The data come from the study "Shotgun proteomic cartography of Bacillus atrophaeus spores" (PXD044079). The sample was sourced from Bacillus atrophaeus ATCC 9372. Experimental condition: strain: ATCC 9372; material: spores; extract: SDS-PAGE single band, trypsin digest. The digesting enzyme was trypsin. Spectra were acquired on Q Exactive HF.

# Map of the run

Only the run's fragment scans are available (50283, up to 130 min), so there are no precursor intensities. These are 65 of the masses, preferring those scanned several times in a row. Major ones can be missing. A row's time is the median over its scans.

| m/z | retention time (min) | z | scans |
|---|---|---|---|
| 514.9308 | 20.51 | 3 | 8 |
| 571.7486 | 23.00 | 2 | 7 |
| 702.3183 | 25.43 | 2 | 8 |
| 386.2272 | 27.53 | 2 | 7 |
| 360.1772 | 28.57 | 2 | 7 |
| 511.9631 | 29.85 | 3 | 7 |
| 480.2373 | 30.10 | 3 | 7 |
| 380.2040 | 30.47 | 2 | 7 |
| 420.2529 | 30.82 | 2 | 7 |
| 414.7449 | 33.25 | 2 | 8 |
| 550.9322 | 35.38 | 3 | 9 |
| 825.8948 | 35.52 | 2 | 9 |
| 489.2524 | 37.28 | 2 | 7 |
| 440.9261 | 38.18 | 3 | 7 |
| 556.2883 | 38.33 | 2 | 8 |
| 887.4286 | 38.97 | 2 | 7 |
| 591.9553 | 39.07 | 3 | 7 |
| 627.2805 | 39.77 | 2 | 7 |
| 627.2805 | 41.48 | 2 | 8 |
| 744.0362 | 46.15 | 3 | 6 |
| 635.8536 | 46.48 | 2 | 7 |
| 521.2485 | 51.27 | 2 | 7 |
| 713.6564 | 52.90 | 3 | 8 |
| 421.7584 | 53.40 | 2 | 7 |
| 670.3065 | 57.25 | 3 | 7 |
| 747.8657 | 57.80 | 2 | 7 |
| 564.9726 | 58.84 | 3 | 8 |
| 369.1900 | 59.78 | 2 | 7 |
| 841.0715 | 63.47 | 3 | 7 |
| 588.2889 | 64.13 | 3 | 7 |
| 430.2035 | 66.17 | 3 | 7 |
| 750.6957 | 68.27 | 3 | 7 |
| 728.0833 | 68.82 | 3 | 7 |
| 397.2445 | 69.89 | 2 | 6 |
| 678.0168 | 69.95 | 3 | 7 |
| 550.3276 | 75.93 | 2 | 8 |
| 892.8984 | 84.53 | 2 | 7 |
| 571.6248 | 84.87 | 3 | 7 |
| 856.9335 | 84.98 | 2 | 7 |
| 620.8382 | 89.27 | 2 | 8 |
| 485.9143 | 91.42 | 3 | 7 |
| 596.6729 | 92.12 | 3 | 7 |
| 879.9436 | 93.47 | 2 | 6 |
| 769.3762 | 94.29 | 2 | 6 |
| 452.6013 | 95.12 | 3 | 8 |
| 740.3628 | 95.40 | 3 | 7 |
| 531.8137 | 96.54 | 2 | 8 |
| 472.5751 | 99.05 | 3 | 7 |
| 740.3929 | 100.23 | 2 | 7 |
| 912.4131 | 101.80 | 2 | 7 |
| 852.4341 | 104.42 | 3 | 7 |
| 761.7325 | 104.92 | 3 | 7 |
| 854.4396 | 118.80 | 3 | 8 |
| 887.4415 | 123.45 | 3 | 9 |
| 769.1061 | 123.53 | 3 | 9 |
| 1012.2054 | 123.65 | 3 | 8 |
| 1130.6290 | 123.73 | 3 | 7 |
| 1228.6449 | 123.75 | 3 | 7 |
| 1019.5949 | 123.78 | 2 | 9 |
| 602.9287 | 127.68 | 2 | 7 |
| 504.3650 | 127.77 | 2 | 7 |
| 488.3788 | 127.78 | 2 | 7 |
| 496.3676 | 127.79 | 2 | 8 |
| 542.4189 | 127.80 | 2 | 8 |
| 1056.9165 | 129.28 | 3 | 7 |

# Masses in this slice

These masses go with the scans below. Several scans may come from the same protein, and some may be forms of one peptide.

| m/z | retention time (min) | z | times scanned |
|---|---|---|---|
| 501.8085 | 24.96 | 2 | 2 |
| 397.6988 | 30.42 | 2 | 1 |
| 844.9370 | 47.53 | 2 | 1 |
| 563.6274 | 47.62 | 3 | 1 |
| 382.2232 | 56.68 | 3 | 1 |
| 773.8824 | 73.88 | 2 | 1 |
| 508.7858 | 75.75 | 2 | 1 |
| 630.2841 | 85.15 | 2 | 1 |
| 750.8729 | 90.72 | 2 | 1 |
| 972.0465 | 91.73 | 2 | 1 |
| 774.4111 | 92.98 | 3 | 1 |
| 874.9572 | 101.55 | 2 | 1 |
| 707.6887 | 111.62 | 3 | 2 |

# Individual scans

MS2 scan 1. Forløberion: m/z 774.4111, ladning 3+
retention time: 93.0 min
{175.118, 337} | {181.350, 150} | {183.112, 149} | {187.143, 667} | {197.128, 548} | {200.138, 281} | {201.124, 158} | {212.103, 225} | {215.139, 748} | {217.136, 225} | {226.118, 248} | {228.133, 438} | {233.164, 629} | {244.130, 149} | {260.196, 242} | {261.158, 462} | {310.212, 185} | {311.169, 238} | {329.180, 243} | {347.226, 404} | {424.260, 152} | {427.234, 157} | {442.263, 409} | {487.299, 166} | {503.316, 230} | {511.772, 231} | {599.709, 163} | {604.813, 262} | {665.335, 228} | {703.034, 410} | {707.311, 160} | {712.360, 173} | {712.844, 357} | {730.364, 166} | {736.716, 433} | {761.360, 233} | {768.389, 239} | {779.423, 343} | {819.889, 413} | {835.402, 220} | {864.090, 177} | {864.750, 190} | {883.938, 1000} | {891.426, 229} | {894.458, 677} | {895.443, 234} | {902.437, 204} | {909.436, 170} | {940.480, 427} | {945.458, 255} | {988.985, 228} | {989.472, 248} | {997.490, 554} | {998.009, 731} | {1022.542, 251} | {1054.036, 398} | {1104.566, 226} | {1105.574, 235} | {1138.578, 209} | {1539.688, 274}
Annotation: 883.938 y16²⁺ | 215.139 b2 | 894.458 y8 | 187.143 a2 | 997.490 y18²⁺ | 197.128 b2-H2O | 228.133 internal-LN | 736.716 y20³⁺ | 940.480 y17²⁺ | 819.889 y15²⁺ | 703.034 y19³⁺ | 442.263 b4 | 347.226 y3 | 1054.036 y19²⁺ | 712.844 y13²⁺ | 779.423 y7 | 200.138 internal-LN-CO | 1539.688 y14 | 604.813 y11²⁺ | 1022.542 y9 | 329.180 internal-TLN | 260.196 y2 | 311.169 internal-TLN-H2O | 761.360 y14-H2O²⁺ | 511.772 y9²⁺ | 503.316 y5 | 988.985 y18-NH3²⁺ | 665.335 y18³⁺ | 1104.566 y20²⁺ | 310.212 b3-H2O | 201.124 internal-SI | 424.260 b4-H2O | 183.112 internal-SI-H2O
Matches:
1. ITLNIKVDSEADKDFEGVSIK | 99%
Protein: YbbR-like domain-containing protein (BATR1942_19535, A0ABN3ZH51)

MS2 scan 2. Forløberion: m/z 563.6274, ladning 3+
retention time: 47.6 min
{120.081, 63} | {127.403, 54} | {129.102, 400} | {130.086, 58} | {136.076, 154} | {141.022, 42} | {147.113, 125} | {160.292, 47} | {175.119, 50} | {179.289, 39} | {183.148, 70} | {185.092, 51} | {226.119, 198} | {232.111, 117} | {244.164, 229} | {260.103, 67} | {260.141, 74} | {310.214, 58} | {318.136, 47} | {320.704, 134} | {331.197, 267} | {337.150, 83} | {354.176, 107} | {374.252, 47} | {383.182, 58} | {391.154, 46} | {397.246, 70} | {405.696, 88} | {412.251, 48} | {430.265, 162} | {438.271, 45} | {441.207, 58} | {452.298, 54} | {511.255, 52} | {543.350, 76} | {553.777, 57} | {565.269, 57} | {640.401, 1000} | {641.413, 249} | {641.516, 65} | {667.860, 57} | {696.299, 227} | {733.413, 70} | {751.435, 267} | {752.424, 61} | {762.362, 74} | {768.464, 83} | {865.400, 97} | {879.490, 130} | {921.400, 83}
Annotation: 640.401 y6 | 129.102 y1-H2O | 751.435 y7-NH3 | 331.197 y3 | 244.164 y2 | 696.299 b6 | 226.119 internal-PQ | 430.265 y4 | 136.076 immonium Y | 320.704 y6²⁺ | 879.490 y8-NH3 | 147.113 y1 | 354.176 internal-PQQ | 768.464 y7 | 543.350 y5 | 260.141 b2 | 397.246 internal-PIVS | 441.207 internal-SPQQ | 310.214 internal-PIV | 130.086 y1-NH3 | 185.092 internal-SP | 412.251 y4-H2O | 438.271 internal-QPIV
Matches:
1. MKEGYSPQQPIVSPK | 99%
Protein: YbbR-like domain-containing protein (BATR1942_19535, A0ABN3ZH51)

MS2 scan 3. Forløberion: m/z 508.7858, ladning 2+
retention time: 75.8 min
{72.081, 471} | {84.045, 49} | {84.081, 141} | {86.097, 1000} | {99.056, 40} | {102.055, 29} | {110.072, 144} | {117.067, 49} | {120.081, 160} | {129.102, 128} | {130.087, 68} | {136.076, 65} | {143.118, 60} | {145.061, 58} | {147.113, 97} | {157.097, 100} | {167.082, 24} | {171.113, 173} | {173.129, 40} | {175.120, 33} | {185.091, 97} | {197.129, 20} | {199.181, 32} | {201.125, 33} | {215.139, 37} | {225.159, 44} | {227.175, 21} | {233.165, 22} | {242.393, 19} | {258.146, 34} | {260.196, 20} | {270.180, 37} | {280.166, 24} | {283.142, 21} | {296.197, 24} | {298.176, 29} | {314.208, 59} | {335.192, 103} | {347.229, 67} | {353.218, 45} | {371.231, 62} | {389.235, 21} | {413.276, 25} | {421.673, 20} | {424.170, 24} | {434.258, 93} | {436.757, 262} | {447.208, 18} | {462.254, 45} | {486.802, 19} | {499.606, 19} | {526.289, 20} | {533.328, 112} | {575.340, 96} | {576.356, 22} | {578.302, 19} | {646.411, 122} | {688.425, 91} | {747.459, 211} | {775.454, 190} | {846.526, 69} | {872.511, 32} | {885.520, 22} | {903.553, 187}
Annotation: 86.097 immonium L/I | 436.757 y8²⁺ | 775.454 y7 | 84.081 immonium K-NH3 | 129.102 y1-H2O | 147.113 y1 | 575.340 y5 | 688.425 y6 | 130.087 y1-NH3 | 347.229 y3 | 314.208 internal-SII | 145.061 b2 | 117.067 a2 | 462.254 y4 | 872.511 y8 | 298.176 internal-PSI | 280.166 internal-PSI-H2O | 296.197 internal-SII-H2O | 260.196 y2 | 526.289 internal-PSIID
Matches:
1. GSPSIIDSLK | 99%
Protein: YbbR-like domain-containing protein (BATR1942_19535, A0ABN3ZH51)
Probably mixed in: IGVTLVVSTK [z=2] - 171.113 b2 | 270.180 b3 | 335.192 y3 | 371.231 b4 | 434.258 y4 | 533.328 y5 | 646.411 y6 | 747.459 y7 | 846.526 y8 | 903.553 y9

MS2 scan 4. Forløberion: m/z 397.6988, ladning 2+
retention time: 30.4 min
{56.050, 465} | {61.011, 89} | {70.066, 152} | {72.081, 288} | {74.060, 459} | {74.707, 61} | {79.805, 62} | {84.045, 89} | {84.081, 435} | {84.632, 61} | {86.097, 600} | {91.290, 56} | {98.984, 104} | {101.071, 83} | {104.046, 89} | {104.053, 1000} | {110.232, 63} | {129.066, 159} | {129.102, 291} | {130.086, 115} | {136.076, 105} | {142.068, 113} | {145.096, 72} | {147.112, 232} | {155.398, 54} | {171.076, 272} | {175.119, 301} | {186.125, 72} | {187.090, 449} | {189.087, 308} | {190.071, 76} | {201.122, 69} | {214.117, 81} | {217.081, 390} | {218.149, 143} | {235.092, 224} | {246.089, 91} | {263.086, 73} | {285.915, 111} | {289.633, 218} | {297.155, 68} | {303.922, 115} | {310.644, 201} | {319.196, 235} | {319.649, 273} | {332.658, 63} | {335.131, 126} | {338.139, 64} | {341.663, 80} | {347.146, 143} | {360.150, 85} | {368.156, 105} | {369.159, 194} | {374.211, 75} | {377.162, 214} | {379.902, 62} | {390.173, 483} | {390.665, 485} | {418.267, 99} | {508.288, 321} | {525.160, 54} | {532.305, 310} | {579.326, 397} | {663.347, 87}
Annotation: 104.053 immonium M | 74.060 immonium T | 84.081 immonium K-NH3 | 532.305 y5 | 129.102 y1-H2O | 72.081 immonium V | 319.196 y3 | 147.112 y1 | 235.092 a2 | 218.149 y2 | 130.086 y1-NH3 | 418.267 y4 | 663.347 y6 | 263.086 b2 | 201.122 y2-NH3
Matches:
1. MMNVTAK | 99%
Protein: YbbR-like domain-containing protein (BATR1942_19535, A0ABN3ZH51)

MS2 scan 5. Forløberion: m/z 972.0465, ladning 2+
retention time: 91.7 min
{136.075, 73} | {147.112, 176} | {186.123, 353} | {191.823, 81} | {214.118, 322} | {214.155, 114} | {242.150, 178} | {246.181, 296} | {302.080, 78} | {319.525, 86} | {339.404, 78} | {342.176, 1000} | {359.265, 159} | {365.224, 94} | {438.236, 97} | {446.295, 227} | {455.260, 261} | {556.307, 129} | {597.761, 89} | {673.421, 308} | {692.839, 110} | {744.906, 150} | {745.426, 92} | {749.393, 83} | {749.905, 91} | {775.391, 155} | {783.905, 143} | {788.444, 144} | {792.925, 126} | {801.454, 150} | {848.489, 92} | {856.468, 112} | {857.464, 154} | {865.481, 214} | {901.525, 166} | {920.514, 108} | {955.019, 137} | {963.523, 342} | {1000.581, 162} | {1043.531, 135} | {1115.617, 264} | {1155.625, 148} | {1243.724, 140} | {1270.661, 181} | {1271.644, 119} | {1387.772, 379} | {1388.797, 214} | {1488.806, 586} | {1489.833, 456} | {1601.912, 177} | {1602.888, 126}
Annotation: 342.176 b3 | 1488.806 y14 | 1387.772 y13 | 186.123 a2 | 963.523 prec-NH3²⁺ | 214.118 b2 | 673.421 y6 | 246.181 y2 | 1115.617 y10 | 455.260 b4 | 446.295 y4 | 865.481 y16²⁺ | 1270.661 b12 | 242.150 internal-QI | 1601.912 y15 | 147.112 y1 | 901.525 y8 | 359.265 y3 | 801.454 y15²⁺ | 744.906 y14²⁺ | 1155.625 b11 | 788.444 y7 | 783.905 b15-H2O²⁺ | 1243.724 y11 | 556.307 b5 | 792.925 b15²⁺ | 214.155 internal-QI-CO | 856.468 y16-H2O²⁺ | 438.236 b4-NH3 | 749.393 b14²⁺
Matches:
1. NVQITGSKDVIDNISLVK | 99%
Protein: YbbR-like domain-containing protein (BATR1942_19535, A0ABN3ZH51)

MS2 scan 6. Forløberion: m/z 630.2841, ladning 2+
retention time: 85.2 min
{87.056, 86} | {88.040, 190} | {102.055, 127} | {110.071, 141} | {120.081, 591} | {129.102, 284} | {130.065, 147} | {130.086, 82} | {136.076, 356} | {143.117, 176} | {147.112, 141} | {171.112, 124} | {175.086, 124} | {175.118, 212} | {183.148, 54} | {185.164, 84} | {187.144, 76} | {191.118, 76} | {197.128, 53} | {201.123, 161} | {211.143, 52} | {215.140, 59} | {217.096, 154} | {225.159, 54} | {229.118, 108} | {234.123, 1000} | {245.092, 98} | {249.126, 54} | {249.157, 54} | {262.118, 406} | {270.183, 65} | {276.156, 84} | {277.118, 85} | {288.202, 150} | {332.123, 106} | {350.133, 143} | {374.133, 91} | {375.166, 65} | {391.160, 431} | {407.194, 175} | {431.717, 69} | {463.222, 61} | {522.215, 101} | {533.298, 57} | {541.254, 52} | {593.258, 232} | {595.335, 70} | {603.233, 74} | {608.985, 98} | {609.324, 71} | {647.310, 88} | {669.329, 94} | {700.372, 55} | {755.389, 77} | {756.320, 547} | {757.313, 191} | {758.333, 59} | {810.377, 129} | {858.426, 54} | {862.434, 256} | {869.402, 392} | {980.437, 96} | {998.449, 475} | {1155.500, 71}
Annotation: 234.123 a2 | 120.081 immonium F | 756.320 y6 | 998.449 y8 | 391.160 b3 | 262.118 b2 | 869.402 y7 | 136.076 immonium Y | 129.102 y1-H2O | 593.258 y5 | 88.040 immonium D | 407.194 y3 | 350.133 internal-YAD | 147.112 y1 | 102.055 immonium E | 522.215 y4 | 245.092 b2-NH3 | 980.437 y8-H2O | 374.133 b3-NH3 | 87.056 a1 | 277.118 internal-FE | 276.156 y2 | 130.086 y1-NH3
Matches:
1. NFEIYADMEK | 99%
Protein: YbbR-like domain-containing protein (BATR1942_19535, A0ABN3ZH51)

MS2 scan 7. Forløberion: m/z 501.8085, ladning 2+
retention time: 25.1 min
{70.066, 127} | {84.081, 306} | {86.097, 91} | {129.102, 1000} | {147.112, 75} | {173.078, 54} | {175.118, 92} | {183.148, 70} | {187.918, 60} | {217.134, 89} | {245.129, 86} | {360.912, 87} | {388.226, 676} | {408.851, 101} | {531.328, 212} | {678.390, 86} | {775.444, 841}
Annotation: 775.444 y6 | 388.226 y6²⁺ | 84.081 immonium K-NH3 | 531.328 y4 | 70.066 immonium P | 175.118 y1 | 217.134 internal-PF-CO | 245.129 internal-PF | 678.390 y5
Matches:
1. KVPFKVER | 99%
Protein: YbbR-like domain-containing protein (BATR1942_19535, A0ABN3ZH51)

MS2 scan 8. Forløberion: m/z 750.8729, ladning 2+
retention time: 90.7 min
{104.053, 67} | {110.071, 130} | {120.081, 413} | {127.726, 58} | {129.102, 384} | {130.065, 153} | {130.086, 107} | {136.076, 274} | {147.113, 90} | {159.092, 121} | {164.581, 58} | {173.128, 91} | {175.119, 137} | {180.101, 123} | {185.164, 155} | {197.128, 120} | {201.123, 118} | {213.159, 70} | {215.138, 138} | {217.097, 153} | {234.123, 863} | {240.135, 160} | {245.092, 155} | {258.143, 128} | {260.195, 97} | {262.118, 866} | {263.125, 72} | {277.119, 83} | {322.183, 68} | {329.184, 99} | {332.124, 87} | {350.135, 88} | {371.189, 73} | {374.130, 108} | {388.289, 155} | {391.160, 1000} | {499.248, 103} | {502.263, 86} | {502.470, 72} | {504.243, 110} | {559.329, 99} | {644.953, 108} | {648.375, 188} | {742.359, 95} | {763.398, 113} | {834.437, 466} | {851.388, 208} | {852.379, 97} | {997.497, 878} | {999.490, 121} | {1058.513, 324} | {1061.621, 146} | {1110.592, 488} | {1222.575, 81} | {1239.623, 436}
Compared with scan 6, the neutral mass is about 241.18 Da heavier. Recurring here: that scan's b2, b3 and y1. Moved by the same mass: that scan's y3 to 648.375 (y5 here), y4 to 763.398 (y6 here), y5 to 834.437 (y7 here), y6 to 997.497 (y8 here), y7 to 1110.592 (y9 here).
Annotation: 391.160 b3 | 997.497 y8 | 262.118 b2 | 234.123 a2 | 1110.592 y9 | 834.437 y7 | 1239.623 y10 | 120.081 immonium F | 129.102 y1-H2O | 136.076 immonium Y | 648.375 y5 | 240.135 internal-EK-H2O | 245.092 b2-NH3 | 388.289 y3 | 258.143 internal-EK | 763.398 y6 | 504.243 b4 | 374.130 b3-NH3 | 130.086 y1-NH3 | 499.248 y8²⁺ | 260.195 y2 | 742.359 prec-NH3²⁺ | 147.113 y1 | 350.135 internal-YAD | 277.119 internal-FE | 104.053 immonium M
Matches:
1. NFEIYADMEKLK | 99%
Protein: YbbR-like domain-containing protein (BATR1942_19535, A0ABN3ZH51)

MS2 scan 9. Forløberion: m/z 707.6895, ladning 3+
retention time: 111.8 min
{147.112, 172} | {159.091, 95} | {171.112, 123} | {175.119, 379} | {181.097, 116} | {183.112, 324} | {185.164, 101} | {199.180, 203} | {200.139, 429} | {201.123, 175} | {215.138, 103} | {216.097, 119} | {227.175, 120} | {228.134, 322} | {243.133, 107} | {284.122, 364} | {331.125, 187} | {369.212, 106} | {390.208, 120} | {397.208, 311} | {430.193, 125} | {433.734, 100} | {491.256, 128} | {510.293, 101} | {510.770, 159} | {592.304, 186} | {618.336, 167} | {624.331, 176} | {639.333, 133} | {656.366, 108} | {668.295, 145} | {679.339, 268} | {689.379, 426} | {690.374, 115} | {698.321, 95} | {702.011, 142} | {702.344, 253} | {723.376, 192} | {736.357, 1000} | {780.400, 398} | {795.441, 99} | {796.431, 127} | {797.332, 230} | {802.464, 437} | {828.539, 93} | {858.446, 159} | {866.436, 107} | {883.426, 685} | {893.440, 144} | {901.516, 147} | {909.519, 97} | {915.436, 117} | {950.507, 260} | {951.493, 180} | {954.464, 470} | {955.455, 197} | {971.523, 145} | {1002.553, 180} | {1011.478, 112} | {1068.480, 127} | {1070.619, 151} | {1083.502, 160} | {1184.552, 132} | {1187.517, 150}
Annotation: 736.357 y7 | 883.426 y8 | 954.464 y9 | 200.139 a2 | 175.119 y1 | 284.122 internal-PAD | 228.134 b2 | 397.208 internal-PADL | 679.339 y6 | 702.344 prec-NH3³⁺ 13C | 592.304 y5 | 624.331 b6 | 1083.502 y10 | 702.011 prec-NH3³⁺ | 639.333 internal-PADLIE | 1184.552 y11 | 491.256 y4 | 390.208 y3 | 510.293 internal-PADLI
Matches:
1. QVPADLIEATEAFGSTTSQR | 99%
Protein: Glycine betaine ABC transporter (Permease) (BATR1942_20140, A0ABM5M490)

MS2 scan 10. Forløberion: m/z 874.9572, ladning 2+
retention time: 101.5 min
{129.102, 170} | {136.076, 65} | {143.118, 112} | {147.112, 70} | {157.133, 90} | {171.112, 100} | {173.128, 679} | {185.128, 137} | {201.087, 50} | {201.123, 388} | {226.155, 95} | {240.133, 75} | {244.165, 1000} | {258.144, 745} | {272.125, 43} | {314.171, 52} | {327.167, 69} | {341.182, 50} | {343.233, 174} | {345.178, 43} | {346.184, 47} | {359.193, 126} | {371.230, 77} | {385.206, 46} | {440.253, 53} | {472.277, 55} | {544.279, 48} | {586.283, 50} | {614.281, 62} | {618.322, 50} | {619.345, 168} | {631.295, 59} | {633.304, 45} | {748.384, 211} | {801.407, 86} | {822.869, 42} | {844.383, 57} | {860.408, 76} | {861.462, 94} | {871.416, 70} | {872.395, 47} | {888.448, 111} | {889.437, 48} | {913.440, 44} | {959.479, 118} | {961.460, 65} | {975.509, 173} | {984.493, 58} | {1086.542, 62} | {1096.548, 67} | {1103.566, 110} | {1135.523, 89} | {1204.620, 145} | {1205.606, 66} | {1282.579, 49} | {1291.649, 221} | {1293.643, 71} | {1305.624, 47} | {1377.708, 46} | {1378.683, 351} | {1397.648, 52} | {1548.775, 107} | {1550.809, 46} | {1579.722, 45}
Annotation: 244.165 y2 | 258.144 b3 | 173.128 a2 | 201.123 b2 | 1378.683 y12 | 1291.649 y11 | 748.384 y6 | 343.233 a4 | 975.509 y8 | 129.102 y1-H2O | 619.345 y5 | 1204.620 y10 | 359.193 y3 | 143.118 internal-GL-CO | 888.448 b9 | 1103.566 y9 | 1548.775 y14 | 171.112 internal-GL | 226.155 y2-H2O | 861.462 y7 | 371.230 b4 | 240.133 b3-H2O | 147.112 y1 | 871.416 b9-NH3 | 1086.542 y9-NH3 | 984.493 b10-NH3 | 472.277 y4 | 440.253 b5-H2O | 341.182 y3-H2O | 345.178 internal-GLSS
Matches:
1. TVGLSSTQNIEFLDPK | 99%
Protein: YbbR-like domain-containing protein (BATR1942_19535, A0ABN3ZH51)

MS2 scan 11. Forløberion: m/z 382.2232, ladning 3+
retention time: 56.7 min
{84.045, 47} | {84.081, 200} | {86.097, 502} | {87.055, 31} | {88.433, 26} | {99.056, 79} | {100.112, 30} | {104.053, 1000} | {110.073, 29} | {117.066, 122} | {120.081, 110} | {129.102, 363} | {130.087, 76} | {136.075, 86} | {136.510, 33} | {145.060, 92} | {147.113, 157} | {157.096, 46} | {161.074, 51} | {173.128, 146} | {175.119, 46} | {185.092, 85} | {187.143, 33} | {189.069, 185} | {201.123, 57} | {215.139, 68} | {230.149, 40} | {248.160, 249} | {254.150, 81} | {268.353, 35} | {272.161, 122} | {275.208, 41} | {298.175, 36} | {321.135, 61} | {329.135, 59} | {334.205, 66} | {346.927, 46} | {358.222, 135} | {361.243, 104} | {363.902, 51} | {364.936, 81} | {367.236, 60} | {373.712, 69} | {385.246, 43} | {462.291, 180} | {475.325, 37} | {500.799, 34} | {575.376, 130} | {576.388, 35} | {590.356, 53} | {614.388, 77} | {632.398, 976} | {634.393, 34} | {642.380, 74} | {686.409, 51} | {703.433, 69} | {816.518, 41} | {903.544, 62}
Relative to scan 3, this peptide measures about 128.09 Da heavier. The peaks in common include that scan's b2 and y1. Shifted by that mass: scan 3's y3 to 475.325 (y4 here), y4 to 590.356 (y5 here), y5 to 703.433 (y6 here), y6 to 816.518 (y7 here), y7 to 903.544 (y8 here).
Annotation: 86.097 immonium L/I | 129.102 y1-H2O | 84.081 immonium K-NH3 | 147.113 y1 | 117.066 a2 | 145.060 b2 | 130.087 y1-NH3 | 703.433 y6 | 334.205 y9³⁺ | 903.544 y8 | 590.356 y5 | 686.409 y6-NH3 | 816.518 y7 | 275.208 y2 | 475.325 y4 | 500.799 y9²⁺
Matches:
1. GSPSIIDSLKK | 99%
Protein: YbbR-like domain-containing protein (BATR1942_19535, A0ABN3ZH51)
Probably mixed in: MGLTLTK [z=2] - 189.069 b2 | 248.160 y2 | 361.243 y3 | 462.291 y4 | 575.376 y5 | 632.398 y6

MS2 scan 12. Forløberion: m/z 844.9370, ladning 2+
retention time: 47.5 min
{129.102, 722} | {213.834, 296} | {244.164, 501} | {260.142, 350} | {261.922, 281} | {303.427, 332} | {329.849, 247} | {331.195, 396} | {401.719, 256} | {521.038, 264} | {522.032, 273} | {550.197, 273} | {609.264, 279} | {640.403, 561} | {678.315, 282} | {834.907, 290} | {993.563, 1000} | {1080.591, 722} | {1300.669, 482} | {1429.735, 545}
Same neutral mass as scan 2, in a different charge state and at about the same time. The peaks in common include scan 2's b2, y2, y3 and y6.
Annotation: 993.563 y9 | 1080.591 y10 | 129.102 y1-H2O | 640.403 y6 | 1429.735 y13 | 244.164 y2 | 1300.669 y12 | 331.195 y3 | 260.142 b2 | 609.264 b5
Matches:
1. MKEGYSPQQPIVSPK | 99%
Protein: YbbR-like domain-containing protein (BATR1942_19535, A0ABN3ZH51)

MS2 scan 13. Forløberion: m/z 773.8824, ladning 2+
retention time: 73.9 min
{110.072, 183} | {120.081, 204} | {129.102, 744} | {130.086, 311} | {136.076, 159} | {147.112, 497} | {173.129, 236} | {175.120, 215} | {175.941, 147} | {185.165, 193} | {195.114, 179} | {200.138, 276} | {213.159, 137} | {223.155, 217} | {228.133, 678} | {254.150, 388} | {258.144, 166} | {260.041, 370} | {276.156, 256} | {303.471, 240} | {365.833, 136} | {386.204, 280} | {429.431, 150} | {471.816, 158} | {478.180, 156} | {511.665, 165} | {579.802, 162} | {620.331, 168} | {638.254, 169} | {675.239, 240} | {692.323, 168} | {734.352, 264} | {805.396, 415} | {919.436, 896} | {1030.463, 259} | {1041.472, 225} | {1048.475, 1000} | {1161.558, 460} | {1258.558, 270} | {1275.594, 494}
Annotation: 1048.475 y9 | 919.436 y8 | 129.102 y1-H2O | 228.133 internal-IN | 147.112 y1 | 1275.594 y11 | 1161.558 y10 | 805.396 y7 | 254.150 b3-H2O | 130.086 y1-NH3 | 386.204 b4 | 200.138 internal-IN-CO | 1258.558 y11-NH3 | 734.352 y6 | 1030.463 y9-H2O | 276.156 y2 | 258.144 y2-H2O
Matches:
1. ASINLENADETIEK | 99%
Protein: YbbR-like domain-containing protein (BATR1942_19535, A0ABN3ZH51)

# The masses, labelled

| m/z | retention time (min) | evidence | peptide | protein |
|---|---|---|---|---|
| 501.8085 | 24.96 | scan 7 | KVPFKVER | YbbR-like domain-containing protein (A0ABN3ZH51) |
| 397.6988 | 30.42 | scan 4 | MMNVTAK | YbbR-like domain-containing protein (A0ABN3ZH51) |
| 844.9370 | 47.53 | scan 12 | MKEGYSPQQPIVSPK | YbbR-like domain-containing protein (A0ABN3ZH51) |
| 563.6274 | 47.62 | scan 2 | MKEGYSPQQPIVSPK | YbbR-like domain-containing protein (A0ABN3ZH51) |
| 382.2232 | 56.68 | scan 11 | GSPSIIDSLKK | YbbR-like domain-containing protein (A0ABN3ZH51) |
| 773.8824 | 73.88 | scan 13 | ASINLENADETIEK | YbbR-like domain-containing protein (A0ABN3ZH51) |
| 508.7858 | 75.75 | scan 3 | GSPSIIDSLK | YbbR-like domain-containing protein (A0ABN3ZH51) |
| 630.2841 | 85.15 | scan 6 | NFEIYADMEK | YbbR-like domain-containing protein (A0ABN3ZH51) |
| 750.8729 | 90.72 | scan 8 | NFEIYADMEKLK | YbbR-like domain-containing protein (A0ABN3ZH51) |
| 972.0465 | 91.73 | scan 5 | NVQITGSKDVIDNISLVK | YbbR-like domain-containing protein (A0ABN3ZH51) |
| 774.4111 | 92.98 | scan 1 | ITLNIKVDSEADKDFEGVSIK | YbbR-like domain-containing protein (A0ABN3ZH51) |
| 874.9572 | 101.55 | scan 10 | TVGLSSTQNIEFLDPK | YbbR-like domain-containing protein (A0ABN3ZH51) |
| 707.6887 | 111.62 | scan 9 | QVPADLIEATEAFGSTTSQR | Glycine betaine ABC transporter (Permease) (A0ABM5M490) |

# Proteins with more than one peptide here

- Scans 1, 2, 3, 4, 5, 6, 7, 8, 10, 11, 12 and 13: 11 peptides of YbbR-like domain-containing protein (BATR1942_19535, A0ABN3ZH51). These scans cover residues 94-105, 155-201, 236-243, 312-348 and 351-368 of its 479 residues.